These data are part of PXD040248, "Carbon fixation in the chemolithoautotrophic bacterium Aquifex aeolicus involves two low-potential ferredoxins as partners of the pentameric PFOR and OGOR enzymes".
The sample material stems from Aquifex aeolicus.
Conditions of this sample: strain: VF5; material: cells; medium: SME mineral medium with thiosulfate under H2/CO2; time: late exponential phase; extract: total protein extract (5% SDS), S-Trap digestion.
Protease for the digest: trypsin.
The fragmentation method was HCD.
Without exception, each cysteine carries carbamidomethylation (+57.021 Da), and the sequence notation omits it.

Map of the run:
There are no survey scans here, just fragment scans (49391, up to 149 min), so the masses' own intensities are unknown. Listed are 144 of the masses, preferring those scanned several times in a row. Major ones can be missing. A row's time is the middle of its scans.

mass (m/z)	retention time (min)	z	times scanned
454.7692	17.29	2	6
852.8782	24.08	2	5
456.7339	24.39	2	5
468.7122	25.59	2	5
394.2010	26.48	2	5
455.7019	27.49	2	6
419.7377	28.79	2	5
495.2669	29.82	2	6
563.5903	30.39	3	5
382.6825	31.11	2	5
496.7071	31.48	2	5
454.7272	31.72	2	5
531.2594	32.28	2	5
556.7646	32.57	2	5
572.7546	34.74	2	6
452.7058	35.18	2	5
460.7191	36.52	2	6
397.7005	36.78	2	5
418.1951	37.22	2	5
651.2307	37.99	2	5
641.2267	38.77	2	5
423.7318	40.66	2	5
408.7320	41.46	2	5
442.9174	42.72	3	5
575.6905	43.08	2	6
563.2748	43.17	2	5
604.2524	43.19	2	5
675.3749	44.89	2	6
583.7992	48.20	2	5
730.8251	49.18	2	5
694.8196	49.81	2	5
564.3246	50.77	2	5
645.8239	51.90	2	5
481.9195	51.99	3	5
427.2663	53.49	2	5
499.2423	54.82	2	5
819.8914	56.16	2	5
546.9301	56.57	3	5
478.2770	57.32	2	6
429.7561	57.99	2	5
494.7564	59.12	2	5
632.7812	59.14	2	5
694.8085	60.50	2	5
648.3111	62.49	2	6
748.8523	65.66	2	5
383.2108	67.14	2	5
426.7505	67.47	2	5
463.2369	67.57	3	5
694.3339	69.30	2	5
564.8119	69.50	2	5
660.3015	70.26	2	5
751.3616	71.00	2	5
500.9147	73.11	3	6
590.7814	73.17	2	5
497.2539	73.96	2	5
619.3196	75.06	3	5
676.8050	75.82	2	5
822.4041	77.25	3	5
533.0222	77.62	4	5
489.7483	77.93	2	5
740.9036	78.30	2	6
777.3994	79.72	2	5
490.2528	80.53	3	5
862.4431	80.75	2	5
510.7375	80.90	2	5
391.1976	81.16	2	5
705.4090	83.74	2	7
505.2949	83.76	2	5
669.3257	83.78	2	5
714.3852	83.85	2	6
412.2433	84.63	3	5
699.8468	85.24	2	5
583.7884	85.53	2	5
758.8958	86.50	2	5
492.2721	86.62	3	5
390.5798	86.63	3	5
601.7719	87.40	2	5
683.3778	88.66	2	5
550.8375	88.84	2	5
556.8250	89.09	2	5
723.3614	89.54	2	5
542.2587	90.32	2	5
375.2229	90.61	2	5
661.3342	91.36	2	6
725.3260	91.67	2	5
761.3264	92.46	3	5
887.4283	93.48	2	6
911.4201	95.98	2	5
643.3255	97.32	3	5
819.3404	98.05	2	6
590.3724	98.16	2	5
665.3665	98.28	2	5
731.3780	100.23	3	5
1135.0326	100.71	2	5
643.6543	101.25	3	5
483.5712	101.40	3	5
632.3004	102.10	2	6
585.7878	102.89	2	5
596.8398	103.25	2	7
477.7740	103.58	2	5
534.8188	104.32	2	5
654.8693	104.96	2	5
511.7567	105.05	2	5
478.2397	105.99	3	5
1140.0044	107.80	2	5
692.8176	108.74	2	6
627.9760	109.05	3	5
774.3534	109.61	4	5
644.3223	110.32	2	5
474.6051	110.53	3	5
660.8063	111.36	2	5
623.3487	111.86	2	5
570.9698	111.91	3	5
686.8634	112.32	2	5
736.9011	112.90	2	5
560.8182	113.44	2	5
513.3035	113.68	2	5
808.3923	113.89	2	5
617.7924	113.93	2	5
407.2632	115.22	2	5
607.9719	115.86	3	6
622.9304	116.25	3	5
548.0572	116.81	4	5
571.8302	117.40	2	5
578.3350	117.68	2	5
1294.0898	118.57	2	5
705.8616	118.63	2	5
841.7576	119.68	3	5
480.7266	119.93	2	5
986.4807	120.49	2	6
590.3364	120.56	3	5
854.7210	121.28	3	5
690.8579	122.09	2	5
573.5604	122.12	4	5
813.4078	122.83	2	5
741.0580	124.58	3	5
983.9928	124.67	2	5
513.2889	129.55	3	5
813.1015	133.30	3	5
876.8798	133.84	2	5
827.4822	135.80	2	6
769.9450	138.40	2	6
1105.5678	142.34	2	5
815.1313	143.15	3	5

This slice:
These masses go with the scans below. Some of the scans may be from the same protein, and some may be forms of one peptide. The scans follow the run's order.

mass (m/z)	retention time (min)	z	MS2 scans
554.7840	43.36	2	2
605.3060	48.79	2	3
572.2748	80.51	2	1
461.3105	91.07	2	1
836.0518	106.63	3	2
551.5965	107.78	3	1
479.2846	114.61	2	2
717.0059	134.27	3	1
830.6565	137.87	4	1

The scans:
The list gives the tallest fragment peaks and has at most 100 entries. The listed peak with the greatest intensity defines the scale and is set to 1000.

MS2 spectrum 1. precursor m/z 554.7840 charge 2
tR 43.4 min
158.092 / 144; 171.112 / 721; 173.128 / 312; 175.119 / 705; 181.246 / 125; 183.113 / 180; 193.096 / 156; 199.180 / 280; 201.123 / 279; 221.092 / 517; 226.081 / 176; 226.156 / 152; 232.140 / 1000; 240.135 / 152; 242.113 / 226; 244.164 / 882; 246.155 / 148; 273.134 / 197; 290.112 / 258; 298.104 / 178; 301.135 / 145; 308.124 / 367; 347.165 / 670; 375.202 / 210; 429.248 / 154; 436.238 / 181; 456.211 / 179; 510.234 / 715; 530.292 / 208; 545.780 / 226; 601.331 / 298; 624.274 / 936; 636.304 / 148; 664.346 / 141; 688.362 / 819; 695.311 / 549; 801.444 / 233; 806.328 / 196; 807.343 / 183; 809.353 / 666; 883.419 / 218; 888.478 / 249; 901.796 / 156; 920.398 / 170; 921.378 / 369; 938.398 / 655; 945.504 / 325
Ranking: {"YGSLSATGQPK": 0.99}
Source protein: Acetylornithine aminotransferase (argD, O66442)
Fragment annotation: 244.164: y2 | 429.248: y4 | 530.292: y5 | 601.331: y6 | 688.362: y7 | 801.444: y8 | 888.478: y9 | 945.504: y10 | 221.092: b2 | 308.124: b3 | 226.156: y2-H2O | 290.112: b3-H2O | 193.096: a2 | 545.780: precursor-H2O^2

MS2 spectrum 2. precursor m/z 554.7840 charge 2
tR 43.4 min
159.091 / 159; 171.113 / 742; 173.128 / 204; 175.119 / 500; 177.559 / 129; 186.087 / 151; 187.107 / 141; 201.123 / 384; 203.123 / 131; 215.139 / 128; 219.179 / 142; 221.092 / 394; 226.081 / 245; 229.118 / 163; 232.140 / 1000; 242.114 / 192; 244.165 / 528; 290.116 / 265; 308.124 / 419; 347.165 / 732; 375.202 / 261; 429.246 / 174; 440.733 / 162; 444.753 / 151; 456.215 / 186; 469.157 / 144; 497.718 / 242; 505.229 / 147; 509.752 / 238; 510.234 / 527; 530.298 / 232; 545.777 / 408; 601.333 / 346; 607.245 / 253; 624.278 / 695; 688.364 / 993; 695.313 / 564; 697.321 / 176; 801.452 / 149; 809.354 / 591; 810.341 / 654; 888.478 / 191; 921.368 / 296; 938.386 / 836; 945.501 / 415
The same precursor as scan 1 and at about the same time. Shared peaks include that scan's y2, y4, y5, y6, y7, y8, y9 and y10.
Ranking: {"YGSLSATGQPK": 0.99}
Source protein: Acetylornithine aminotransferase (argD, O66442)
Fragment annotation: 244.165: y2 | 429.246: y4 | 530.298: y5 | 601.333: y6 | 688.364: y7 | 801.452: y8 | 888.478: y9 | 945.501: y10 | 221.092: b2 | 308.124: b3 | 290.116: b3-H2O | 545.777: precursor-H2O^2

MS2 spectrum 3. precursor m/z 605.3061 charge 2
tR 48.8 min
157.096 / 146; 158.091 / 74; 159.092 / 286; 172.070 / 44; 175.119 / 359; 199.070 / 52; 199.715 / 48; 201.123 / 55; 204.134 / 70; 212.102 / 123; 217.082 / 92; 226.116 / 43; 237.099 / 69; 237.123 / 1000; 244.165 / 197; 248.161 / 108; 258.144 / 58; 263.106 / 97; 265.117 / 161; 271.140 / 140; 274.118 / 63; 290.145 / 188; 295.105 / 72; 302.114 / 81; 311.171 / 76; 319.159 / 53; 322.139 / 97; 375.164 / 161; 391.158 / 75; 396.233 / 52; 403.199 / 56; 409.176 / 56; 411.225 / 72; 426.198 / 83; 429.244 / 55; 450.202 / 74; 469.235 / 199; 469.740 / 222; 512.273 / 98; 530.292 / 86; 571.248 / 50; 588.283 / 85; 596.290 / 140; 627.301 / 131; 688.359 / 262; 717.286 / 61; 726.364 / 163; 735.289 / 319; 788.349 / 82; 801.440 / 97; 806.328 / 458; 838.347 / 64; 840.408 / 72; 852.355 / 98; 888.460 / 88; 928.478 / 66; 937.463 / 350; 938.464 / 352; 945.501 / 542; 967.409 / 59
Relative to scan 1, the neutral mass is about 101.04 Da heavier. The peaks in common include that scan's y2, y4, y5, y7, y8 and y10. Shifted by that mass: that scan's b2 to 322.139 (b3 here).
Ranking: {"TYGSLSATGQPK": 0.99}
Source protein: Acetylornithine aminotransferase (argD, O66442)
Fragment annotation: 244.165: y2 | 429.244: y4 | 530.292: y5 | 688.359: y7 | 801.440: y8 | 945.501: y10 | 265.117: b2 | 322.139: b3 | 928.478: y10-NH3 | 391.158: b4-H2O | 237.123: a2 | 258.144: internal-GSL

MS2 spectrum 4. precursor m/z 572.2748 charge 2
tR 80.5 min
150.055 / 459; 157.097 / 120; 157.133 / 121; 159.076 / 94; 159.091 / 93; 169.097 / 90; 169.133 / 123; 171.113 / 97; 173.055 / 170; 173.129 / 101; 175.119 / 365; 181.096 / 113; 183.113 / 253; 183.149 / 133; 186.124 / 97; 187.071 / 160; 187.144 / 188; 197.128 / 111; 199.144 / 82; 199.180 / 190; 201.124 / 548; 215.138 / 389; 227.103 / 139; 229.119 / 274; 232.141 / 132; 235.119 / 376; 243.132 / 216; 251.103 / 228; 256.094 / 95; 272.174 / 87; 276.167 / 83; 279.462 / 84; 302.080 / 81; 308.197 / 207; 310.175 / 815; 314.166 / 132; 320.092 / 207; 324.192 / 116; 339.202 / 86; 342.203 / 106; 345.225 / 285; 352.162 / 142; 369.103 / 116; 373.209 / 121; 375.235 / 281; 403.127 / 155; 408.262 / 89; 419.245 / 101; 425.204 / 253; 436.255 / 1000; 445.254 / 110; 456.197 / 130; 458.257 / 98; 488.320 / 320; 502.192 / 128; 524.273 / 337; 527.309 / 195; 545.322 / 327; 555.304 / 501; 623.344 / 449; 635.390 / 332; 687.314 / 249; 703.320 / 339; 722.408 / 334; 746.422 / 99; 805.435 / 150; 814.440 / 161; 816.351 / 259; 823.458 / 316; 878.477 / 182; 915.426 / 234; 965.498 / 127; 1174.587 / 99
Ranking: unknown

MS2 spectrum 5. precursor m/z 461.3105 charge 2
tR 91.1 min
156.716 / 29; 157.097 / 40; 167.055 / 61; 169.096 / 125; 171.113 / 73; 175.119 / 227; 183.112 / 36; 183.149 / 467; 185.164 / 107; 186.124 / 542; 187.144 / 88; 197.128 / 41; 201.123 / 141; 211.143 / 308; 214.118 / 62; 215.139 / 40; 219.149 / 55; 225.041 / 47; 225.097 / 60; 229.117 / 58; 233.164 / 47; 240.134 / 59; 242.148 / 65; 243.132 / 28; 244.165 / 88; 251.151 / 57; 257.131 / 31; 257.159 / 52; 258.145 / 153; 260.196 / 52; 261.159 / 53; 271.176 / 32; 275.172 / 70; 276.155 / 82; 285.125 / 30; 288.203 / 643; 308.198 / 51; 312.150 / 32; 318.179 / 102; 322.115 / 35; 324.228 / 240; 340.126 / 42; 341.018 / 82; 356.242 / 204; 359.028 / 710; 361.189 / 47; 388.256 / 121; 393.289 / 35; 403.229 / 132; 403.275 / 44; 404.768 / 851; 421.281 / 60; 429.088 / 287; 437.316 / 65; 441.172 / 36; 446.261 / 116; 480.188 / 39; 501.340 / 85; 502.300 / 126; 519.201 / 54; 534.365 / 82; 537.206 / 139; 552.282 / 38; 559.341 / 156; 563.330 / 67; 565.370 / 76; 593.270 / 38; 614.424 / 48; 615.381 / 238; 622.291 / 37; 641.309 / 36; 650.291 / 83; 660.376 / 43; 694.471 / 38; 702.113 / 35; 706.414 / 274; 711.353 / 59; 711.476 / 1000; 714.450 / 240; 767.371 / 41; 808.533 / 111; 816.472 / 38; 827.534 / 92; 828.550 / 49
Ranking: {"LPPLIIQK": 0.99}
Source protein: Acetylornithine aminotransferase (argD, O66442)
Fragment annotation: 275.172: y2 | 388.256: y3 | 501.340: y4 | 614.424: y5 | 711.476: y6 | 356.242: y6^2 | 808.533: y7 | 404.768: y7^2 | 211.143: b2 | 308.198: b3 | 421.281: b4 | 534.365: b5 | 257.159: y2-H2O | 258.145: y2-NH3 | 403.275: b4-H2O | 183.149: a2 | 393.289: a4 | 324.228: internal-PLI | 437.316: internal-PLII | 565.370: internal-PLIIQ

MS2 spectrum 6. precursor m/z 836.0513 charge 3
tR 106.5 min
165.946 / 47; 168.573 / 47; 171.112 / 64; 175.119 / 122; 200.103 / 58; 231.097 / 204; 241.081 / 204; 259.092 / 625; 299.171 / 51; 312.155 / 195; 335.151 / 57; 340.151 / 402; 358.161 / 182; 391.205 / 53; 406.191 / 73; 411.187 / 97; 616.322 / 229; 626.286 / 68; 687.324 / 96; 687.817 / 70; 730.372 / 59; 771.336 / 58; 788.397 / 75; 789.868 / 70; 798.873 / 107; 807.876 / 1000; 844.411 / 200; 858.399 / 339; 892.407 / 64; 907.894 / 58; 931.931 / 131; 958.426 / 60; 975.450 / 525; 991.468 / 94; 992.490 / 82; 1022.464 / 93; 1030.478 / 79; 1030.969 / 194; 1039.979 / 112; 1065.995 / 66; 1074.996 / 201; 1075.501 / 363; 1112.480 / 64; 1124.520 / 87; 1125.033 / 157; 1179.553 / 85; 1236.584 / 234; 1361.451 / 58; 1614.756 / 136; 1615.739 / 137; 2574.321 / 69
Ranking: {"EEVAQSFTPGSHGSTFGGNPLACR": 0.99}
Source protein: Acetylornithine aminotransferase (argD, O66442)
Fragment annotation: 175.119: y1 | 335.151: y2 | 406.191: y3 | 616.322: y5 | 730.372: y6 | 844.411: y8 | 991.468: y9 | 1179.553: y11 | 1236.584: y12 | 687.324: y13^2 | 1614.756: y16 | 807.876: y16^2 | 858.399: y17^2 | 931.931: y18^2 | 975.450: y19^2 | 1074.996: y21^2 | 1124.520: y22^2 | 259.092: b2 | 358.161: b3 | 892.407: b8 | 1075.501: y10-NH3 | 798.873: y16-H2O^2 | 1030.478: y20-H2O^2 | 1030.969: y20-NH3^2 | 1065.995: y21-H2O^2 | 241.081: b2-H2O | 340.151: b3-H2O | 411.187: b4-H2O | 626.286: b6-H2O | 231.097: a2 | 171.112: internal-VA | 200.103: internal-AQ | 299.171: internal-VAQ

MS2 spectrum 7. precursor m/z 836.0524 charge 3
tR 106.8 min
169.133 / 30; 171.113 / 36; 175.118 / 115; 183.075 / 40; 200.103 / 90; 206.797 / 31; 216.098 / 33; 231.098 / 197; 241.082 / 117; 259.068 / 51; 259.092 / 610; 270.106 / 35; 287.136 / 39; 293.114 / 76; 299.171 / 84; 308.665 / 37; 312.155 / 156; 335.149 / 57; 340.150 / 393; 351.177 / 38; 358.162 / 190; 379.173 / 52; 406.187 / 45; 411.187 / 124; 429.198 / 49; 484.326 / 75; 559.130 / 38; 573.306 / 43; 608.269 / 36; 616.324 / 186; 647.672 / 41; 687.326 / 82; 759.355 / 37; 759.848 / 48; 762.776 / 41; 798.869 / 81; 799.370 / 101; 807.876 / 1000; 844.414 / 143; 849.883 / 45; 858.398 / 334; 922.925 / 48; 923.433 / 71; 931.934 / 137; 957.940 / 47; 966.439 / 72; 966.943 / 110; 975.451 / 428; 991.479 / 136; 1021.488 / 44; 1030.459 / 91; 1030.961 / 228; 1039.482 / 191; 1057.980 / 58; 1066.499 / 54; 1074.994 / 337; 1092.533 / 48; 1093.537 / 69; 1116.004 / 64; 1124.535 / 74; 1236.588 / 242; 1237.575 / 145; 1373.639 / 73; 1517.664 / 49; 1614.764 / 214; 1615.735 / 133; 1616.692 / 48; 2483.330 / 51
Same precursor as scan 6 and at about the same time. The peaks in common include that scan's y13^2, y16, y16^2, y17^2, y18^2, y19^2, y21^2 and y22^2.
Ranking: {"EEVAQSFTPGSHGSTFGGNPLACR": 0.99}
Source protein: Acetylornithine aminotransferase (argD, O66442)
Fragment annotation: 175.118: y1 | 335.149: y2 | 406.187: y3 | 616.324: y5 | 308.665: y5^2 | 844.414: y8 | 991.479: y9 | 1092.533: y10 | 1236.588: y12 | 1373.639: y13 | 687.326: y13^2 | 759.355: y15^2 | 1614.764: y16 | 807.876: y16^2 | 858.398: y17^2 | 931.934: y18^2 | 975.451: y19^2 | 1039.482: y20^2 | 1074.994: y21^2 | 1124.535: y22^2 | 259.092: b2 | 358.162: b3 | 429.198: b4 | 798.869: y16-H2O^2 | 799.370: y16-NH3^2 | 849.883: y17-NH3^2 | 922.925: y18-H2O^2 | 923.433: y18-NH3^2 | 966.439: y19-H2O^2 | 966.943: y19-NH3^2 | 1030.961: y20-NH3^2 | 1066.499: y21-NH3^2 | 1116.004: y22-NH3^2 | 241.082: b2-H2O | 340.150: b3-H2O | 411.187: b4-H2O | 231.098: a2 | 171.113: internal-VA | 200.103: internal-AQ | 216.098: internal-QS | 287.136: internal-AQS | 299.171: internal-VAQ | 379.173: internal-PGSH

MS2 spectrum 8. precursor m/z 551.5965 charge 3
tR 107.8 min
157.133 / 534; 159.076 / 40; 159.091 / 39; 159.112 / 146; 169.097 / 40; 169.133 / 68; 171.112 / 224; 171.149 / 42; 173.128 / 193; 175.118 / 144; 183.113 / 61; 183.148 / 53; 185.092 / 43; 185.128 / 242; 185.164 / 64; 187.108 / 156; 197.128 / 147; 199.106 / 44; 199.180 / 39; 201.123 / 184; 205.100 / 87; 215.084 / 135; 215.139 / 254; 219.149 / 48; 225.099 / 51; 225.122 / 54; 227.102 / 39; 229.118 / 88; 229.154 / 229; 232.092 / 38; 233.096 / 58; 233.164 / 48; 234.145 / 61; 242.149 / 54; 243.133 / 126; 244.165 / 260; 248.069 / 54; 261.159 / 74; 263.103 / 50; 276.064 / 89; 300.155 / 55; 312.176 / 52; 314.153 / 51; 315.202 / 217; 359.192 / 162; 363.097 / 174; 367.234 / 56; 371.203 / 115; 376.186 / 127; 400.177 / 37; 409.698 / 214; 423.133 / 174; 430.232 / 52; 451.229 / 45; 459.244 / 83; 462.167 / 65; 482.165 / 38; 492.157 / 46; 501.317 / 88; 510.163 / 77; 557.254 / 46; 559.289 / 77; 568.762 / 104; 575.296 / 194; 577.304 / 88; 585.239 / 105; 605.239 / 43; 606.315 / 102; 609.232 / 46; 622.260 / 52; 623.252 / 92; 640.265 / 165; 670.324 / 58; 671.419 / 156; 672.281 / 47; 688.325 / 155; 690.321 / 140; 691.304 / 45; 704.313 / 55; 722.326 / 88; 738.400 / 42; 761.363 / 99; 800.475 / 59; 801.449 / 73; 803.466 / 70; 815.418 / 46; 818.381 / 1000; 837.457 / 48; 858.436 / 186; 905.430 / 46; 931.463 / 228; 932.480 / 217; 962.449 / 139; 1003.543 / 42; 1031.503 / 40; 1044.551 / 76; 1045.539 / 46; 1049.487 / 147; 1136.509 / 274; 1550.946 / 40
Ranking: {"VSCDFLIGADGFHSK": 0.99}
Source protein: Geranylgeranyl diphosphate reductase (aq_104, O66509)
Fragment annotation: 234.145: y2 | 371.203: y3 | 575.296: y5 | 690.321: y6 | 761.363: y7 | 818.381: y8 | 409.698: y8^2 | 931.463: y9 | 1044.551: y10 | 187.108: b2 | 462.167: b4 | 609.232: b5 | 722.326: b6 | 169.097: b2-H2O | 704.313: b6-H2O | 159.112: a2 | 242.149: internal-IGA | 363.097: internal-SCD | 376.186: internal-DFL | 423.133: internal-CDF | 510.163: internal-SCDF
Likely interfering peptide: AIMTVSSGSPDFFHR, 3+, precursor 551.27. Ions: 175.118: y1 | 185.128: b2 | 312.176: y2 | 459.244: y3 | 606.315: y4 | 905.430: y7 | 962.449: y8 | 1049.487: y9 | 1136.509: y10

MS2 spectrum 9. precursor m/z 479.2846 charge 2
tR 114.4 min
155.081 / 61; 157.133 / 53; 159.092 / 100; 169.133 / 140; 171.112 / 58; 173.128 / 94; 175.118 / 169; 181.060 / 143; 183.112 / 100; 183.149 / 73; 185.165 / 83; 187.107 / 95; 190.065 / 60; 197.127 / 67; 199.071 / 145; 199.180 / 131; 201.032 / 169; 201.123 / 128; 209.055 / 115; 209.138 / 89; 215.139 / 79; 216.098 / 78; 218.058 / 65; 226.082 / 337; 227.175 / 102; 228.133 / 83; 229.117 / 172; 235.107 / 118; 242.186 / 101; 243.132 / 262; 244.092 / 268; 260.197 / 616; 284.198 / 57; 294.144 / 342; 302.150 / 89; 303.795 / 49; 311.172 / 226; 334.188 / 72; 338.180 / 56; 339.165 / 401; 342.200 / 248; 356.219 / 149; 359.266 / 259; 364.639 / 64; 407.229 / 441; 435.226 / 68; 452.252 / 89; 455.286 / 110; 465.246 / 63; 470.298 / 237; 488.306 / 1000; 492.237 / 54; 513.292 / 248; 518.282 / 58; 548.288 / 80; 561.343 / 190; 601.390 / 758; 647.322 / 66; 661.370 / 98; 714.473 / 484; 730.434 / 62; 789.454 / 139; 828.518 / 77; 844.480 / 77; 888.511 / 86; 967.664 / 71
Ranking: {"ENLLEVLK": 0.99}
Source protein: Geranylgeranyl diphosphate reductase (aq_104, O66509)
Fragment annotation: 260.197: y2 | 359.266: y3 | 488.306: y4 | 601.390: y5 | 714.473: y6 | 828.518: y7 | 244.092: b2 | 242.186: y2-H2O | 470.298: y4-H2O | 226.082: b2-H2O | 339.165: b3-H2O | 452.252: b4-H2O | 216.098: a2 | 199.180: internal-LL-CO | 201.123: internal-EV-CO | 215.139: internal-LE-CO | 227.175: internal-LL | 228.133: internal-NL | 229.117: internal-EV | 243.132: internal-LE | 342.200: internal-LEV | 356.219: internal-LLE | 455.286: internal-LLEV

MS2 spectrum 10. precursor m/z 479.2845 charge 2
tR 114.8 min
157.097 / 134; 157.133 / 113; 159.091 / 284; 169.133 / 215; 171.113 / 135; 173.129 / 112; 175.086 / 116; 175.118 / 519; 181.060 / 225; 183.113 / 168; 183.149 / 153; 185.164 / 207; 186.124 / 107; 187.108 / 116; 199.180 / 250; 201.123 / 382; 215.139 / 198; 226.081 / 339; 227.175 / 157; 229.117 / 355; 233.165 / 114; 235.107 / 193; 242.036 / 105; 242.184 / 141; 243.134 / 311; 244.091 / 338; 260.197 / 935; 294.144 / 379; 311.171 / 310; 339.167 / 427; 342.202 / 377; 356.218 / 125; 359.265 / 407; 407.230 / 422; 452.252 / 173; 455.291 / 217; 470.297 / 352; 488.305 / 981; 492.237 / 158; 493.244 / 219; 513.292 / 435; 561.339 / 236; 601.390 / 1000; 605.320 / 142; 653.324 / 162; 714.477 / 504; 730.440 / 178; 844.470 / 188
Same precursor as scan 9 and at about the same time. The peaks in common include scan 9's b2, y2, y3, y4, y5 and y6.
Ranking: {"ENLLEVLK": 0.99}
Source protein: Geranylgeranyl diphosphate reductase (aq_104, O66509)
Fragment annotation: 260.197: y2 | 359.265: y3 | 488.305: y4 | 601.390: y5 | 714.477: y6 | 244.091: b2 | 242.184: y2-H2O | 470.297: y4-H2O | 226.081: b2-H2O | 339.167: b3-H2O | 452.252: b4-H2O | 342.202: internal-LEV | 356.218: internal-LLE

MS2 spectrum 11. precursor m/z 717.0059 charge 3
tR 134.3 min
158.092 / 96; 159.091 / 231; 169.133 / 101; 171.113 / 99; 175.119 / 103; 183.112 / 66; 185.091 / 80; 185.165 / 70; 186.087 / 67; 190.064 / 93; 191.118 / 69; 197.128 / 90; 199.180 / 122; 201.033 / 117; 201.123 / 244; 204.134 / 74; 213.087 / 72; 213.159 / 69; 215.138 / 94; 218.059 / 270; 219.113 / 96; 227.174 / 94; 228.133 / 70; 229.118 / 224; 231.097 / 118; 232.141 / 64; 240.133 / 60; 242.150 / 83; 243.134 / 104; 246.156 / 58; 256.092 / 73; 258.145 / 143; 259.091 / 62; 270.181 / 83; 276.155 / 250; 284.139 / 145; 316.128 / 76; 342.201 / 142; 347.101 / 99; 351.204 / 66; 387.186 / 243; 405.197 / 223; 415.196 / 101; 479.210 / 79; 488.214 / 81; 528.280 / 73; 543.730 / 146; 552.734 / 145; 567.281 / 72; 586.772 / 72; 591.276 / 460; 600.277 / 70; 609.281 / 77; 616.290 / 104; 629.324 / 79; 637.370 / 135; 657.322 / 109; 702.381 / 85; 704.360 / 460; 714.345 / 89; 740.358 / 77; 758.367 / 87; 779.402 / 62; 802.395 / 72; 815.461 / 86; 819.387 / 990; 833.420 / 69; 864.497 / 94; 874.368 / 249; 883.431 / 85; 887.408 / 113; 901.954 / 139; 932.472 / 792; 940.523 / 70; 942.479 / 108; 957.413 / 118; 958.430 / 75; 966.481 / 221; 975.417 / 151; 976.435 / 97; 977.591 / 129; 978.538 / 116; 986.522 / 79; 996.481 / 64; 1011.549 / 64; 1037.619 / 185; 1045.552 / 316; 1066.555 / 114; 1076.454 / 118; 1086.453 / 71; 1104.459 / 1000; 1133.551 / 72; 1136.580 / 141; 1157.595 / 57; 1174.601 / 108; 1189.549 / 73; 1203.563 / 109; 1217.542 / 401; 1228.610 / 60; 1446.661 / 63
Ranking: {"GCELREETELLDLWEEK": 0.99}
Source protein: Geranylgeranyl diphosphate reductase (aq_104, O66509)
Fragment annotation: 276.155: y2 | 405.197: y3 | 591.276: y4 | 704.360: y5 | 819.387: y6 | 932.472: y7 | 1045.552: y8 | 1174.601: y9 | 901.954: y14^2 | 966.481: y15^2 | 218.059: b2 | 347.101: b3 | 616.290: b5 | 874.368: b7 | 975.417: b8 | 488.214: b8^2 | 1104.459: b9 | 552.734: b9^2 | 1217.542: b10 | 609.281: b10^2 | 258.145: y2-H2O | 387.186: y3-H2O | 629.324: y10-H2O^2 | 758.367: y12-H2O^2 | 957.413: b8-H2O | 479.210: b8-H2O^2 | 1086.453: b9-H2O | 543.730: b9-H2O^2 | 600.277: b10-H2O^2 | 190.064: a2 | 1189.549: a10 | 199.180: internal-LL-CO | 201.123: internal-LD-CO | 213.087: internal-ET-H2O | 215.138: internal-EL-CO | 227.174: internal-LL | 229.118: internal-LD | 231.097: internal-ET | 243.134: internal-EL | 259.091: internal-EE | 316.128: internal-WE | 342.201: internal-LLD | 415.196: internal-REE | 528.280: internal-ELRE | 159.091: W immonium

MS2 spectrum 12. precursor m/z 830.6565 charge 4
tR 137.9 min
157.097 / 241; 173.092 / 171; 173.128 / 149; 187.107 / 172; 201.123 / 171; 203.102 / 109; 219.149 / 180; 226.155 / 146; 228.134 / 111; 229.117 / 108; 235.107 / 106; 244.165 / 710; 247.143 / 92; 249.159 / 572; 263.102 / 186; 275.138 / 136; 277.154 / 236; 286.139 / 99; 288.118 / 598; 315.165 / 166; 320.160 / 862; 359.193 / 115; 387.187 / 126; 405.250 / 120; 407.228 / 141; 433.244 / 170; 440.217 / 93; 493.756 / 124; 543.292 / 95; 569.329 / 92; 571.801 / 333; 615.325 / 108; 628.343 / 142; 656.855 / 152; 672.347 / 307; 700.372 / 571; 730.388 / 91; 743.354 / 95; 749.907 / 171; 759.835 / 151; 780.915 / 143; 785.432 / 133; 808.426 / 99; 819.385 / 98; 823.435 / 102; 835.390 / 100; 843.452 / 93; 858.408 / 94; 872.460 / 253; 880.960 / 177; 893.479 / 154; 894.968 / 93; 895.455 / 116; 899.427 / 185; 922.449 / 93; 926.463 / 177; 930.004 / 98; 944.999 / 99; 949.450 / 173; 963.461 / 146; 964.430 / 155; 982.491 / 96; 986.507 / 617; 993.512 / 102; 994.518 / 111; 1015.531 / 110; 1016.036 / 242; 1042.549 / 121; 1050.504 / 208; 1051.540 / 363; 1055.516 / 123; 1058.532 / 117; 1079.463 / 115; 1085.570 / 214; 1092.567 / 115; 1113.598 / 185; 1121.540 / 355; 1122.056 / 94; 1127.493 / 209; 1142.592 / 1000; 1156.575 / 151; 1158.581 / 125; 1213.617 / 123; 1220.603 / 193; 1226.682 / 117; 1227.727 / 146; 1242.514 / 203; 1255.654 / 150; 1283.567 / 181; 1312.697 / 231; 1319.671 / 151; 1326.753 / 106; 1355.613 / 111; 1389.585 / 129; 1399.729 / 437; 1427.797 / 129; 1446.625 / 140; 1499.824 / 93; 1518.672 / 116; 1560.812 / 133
Ranking: {"GVYLYDEEGKEYLDFVSGIGVNSLGHAYPK": 0.99}
Source protein: Acetylornithine aminotransferase (argD, O66442)
Fragment annotation: 244.165: y2 | 407.228: y3 | 615.325: y5 | 672.347: y6 | 785.432: y7 | 872.460: y8 | 986.507: y9 | 493.756: y9^2 | 1085.570: y10 | 543.292: y10^2 | 1142.592: y11 | 571.801: y11^2 | 628.343: y12^2 | 1312.697: y13 | 656.855: y13^2 | 1399.729: y14 | 700.372: y14^2 | 749.907: y15^2 | 823.435: y16^2 | 880.960: y17^2 | 157.097: b2 | 320.160: b3 | 433.244: b4 | 1283.567: b11 | 1446.625: b12 | 226.155: y2-H2O | 405.250: a4 | 173.128: internal-SL-CO | 187.107: internal-VS | 201.123: internal-SL | 219.149: internal-FV-CO | 228.134: internal-GIG | 229.117: internal-LD | 235.107: internal-AY | 247.143: internal-FV | 249.159: internal-YL-CO | 263.102: internal-DF | 277.154: internal-YL | 315.165: internal-EGK | 440.217: internal-YLY

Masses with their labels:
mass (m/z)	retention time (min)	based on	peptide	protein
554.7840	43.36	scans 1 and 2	YGSLSATGQPK	argD
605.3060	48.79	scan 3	TYGSLSATGQPK	argD
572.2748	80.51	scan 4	unlabelled	-
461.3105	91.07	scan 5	LPPLIIQK	argD
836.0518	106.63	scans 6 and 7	EEVAQSFTPGSHGSTFGGNPLACR	argD
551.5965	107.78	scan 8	VSCDFLIGADGFHSK	Geranylgeranyl diphosphate reductase (O66509)
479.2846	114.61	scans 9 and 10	ENLLEVLK	Geranylgeranyl diphosphate reductase (O66509)
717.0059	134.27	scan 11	GCELREETELLDLWEEK	Geranylgeranyl diphosphate reductase (O66509)
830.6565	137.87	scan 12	GVYLYDEEGKEYLDFVSGIGVNSLGHAYPK	argD

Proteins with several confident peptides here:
- Scans 1, 2, 3, 5, 6, 7 and 12: 5 peptides of Acetylornithine aminotransferase (argD, O66442). These scans cover residues 20-49, 132-143, 257-280 and 355-362 of its 376 residues.
- Scans 8, 9, 10 and 11: 3 peptides of Geranylgeranyl diphosphate reductase (aq_104, O66509). These scans cover residues 108-124, 136-150 and 210-217 of its 370 residues.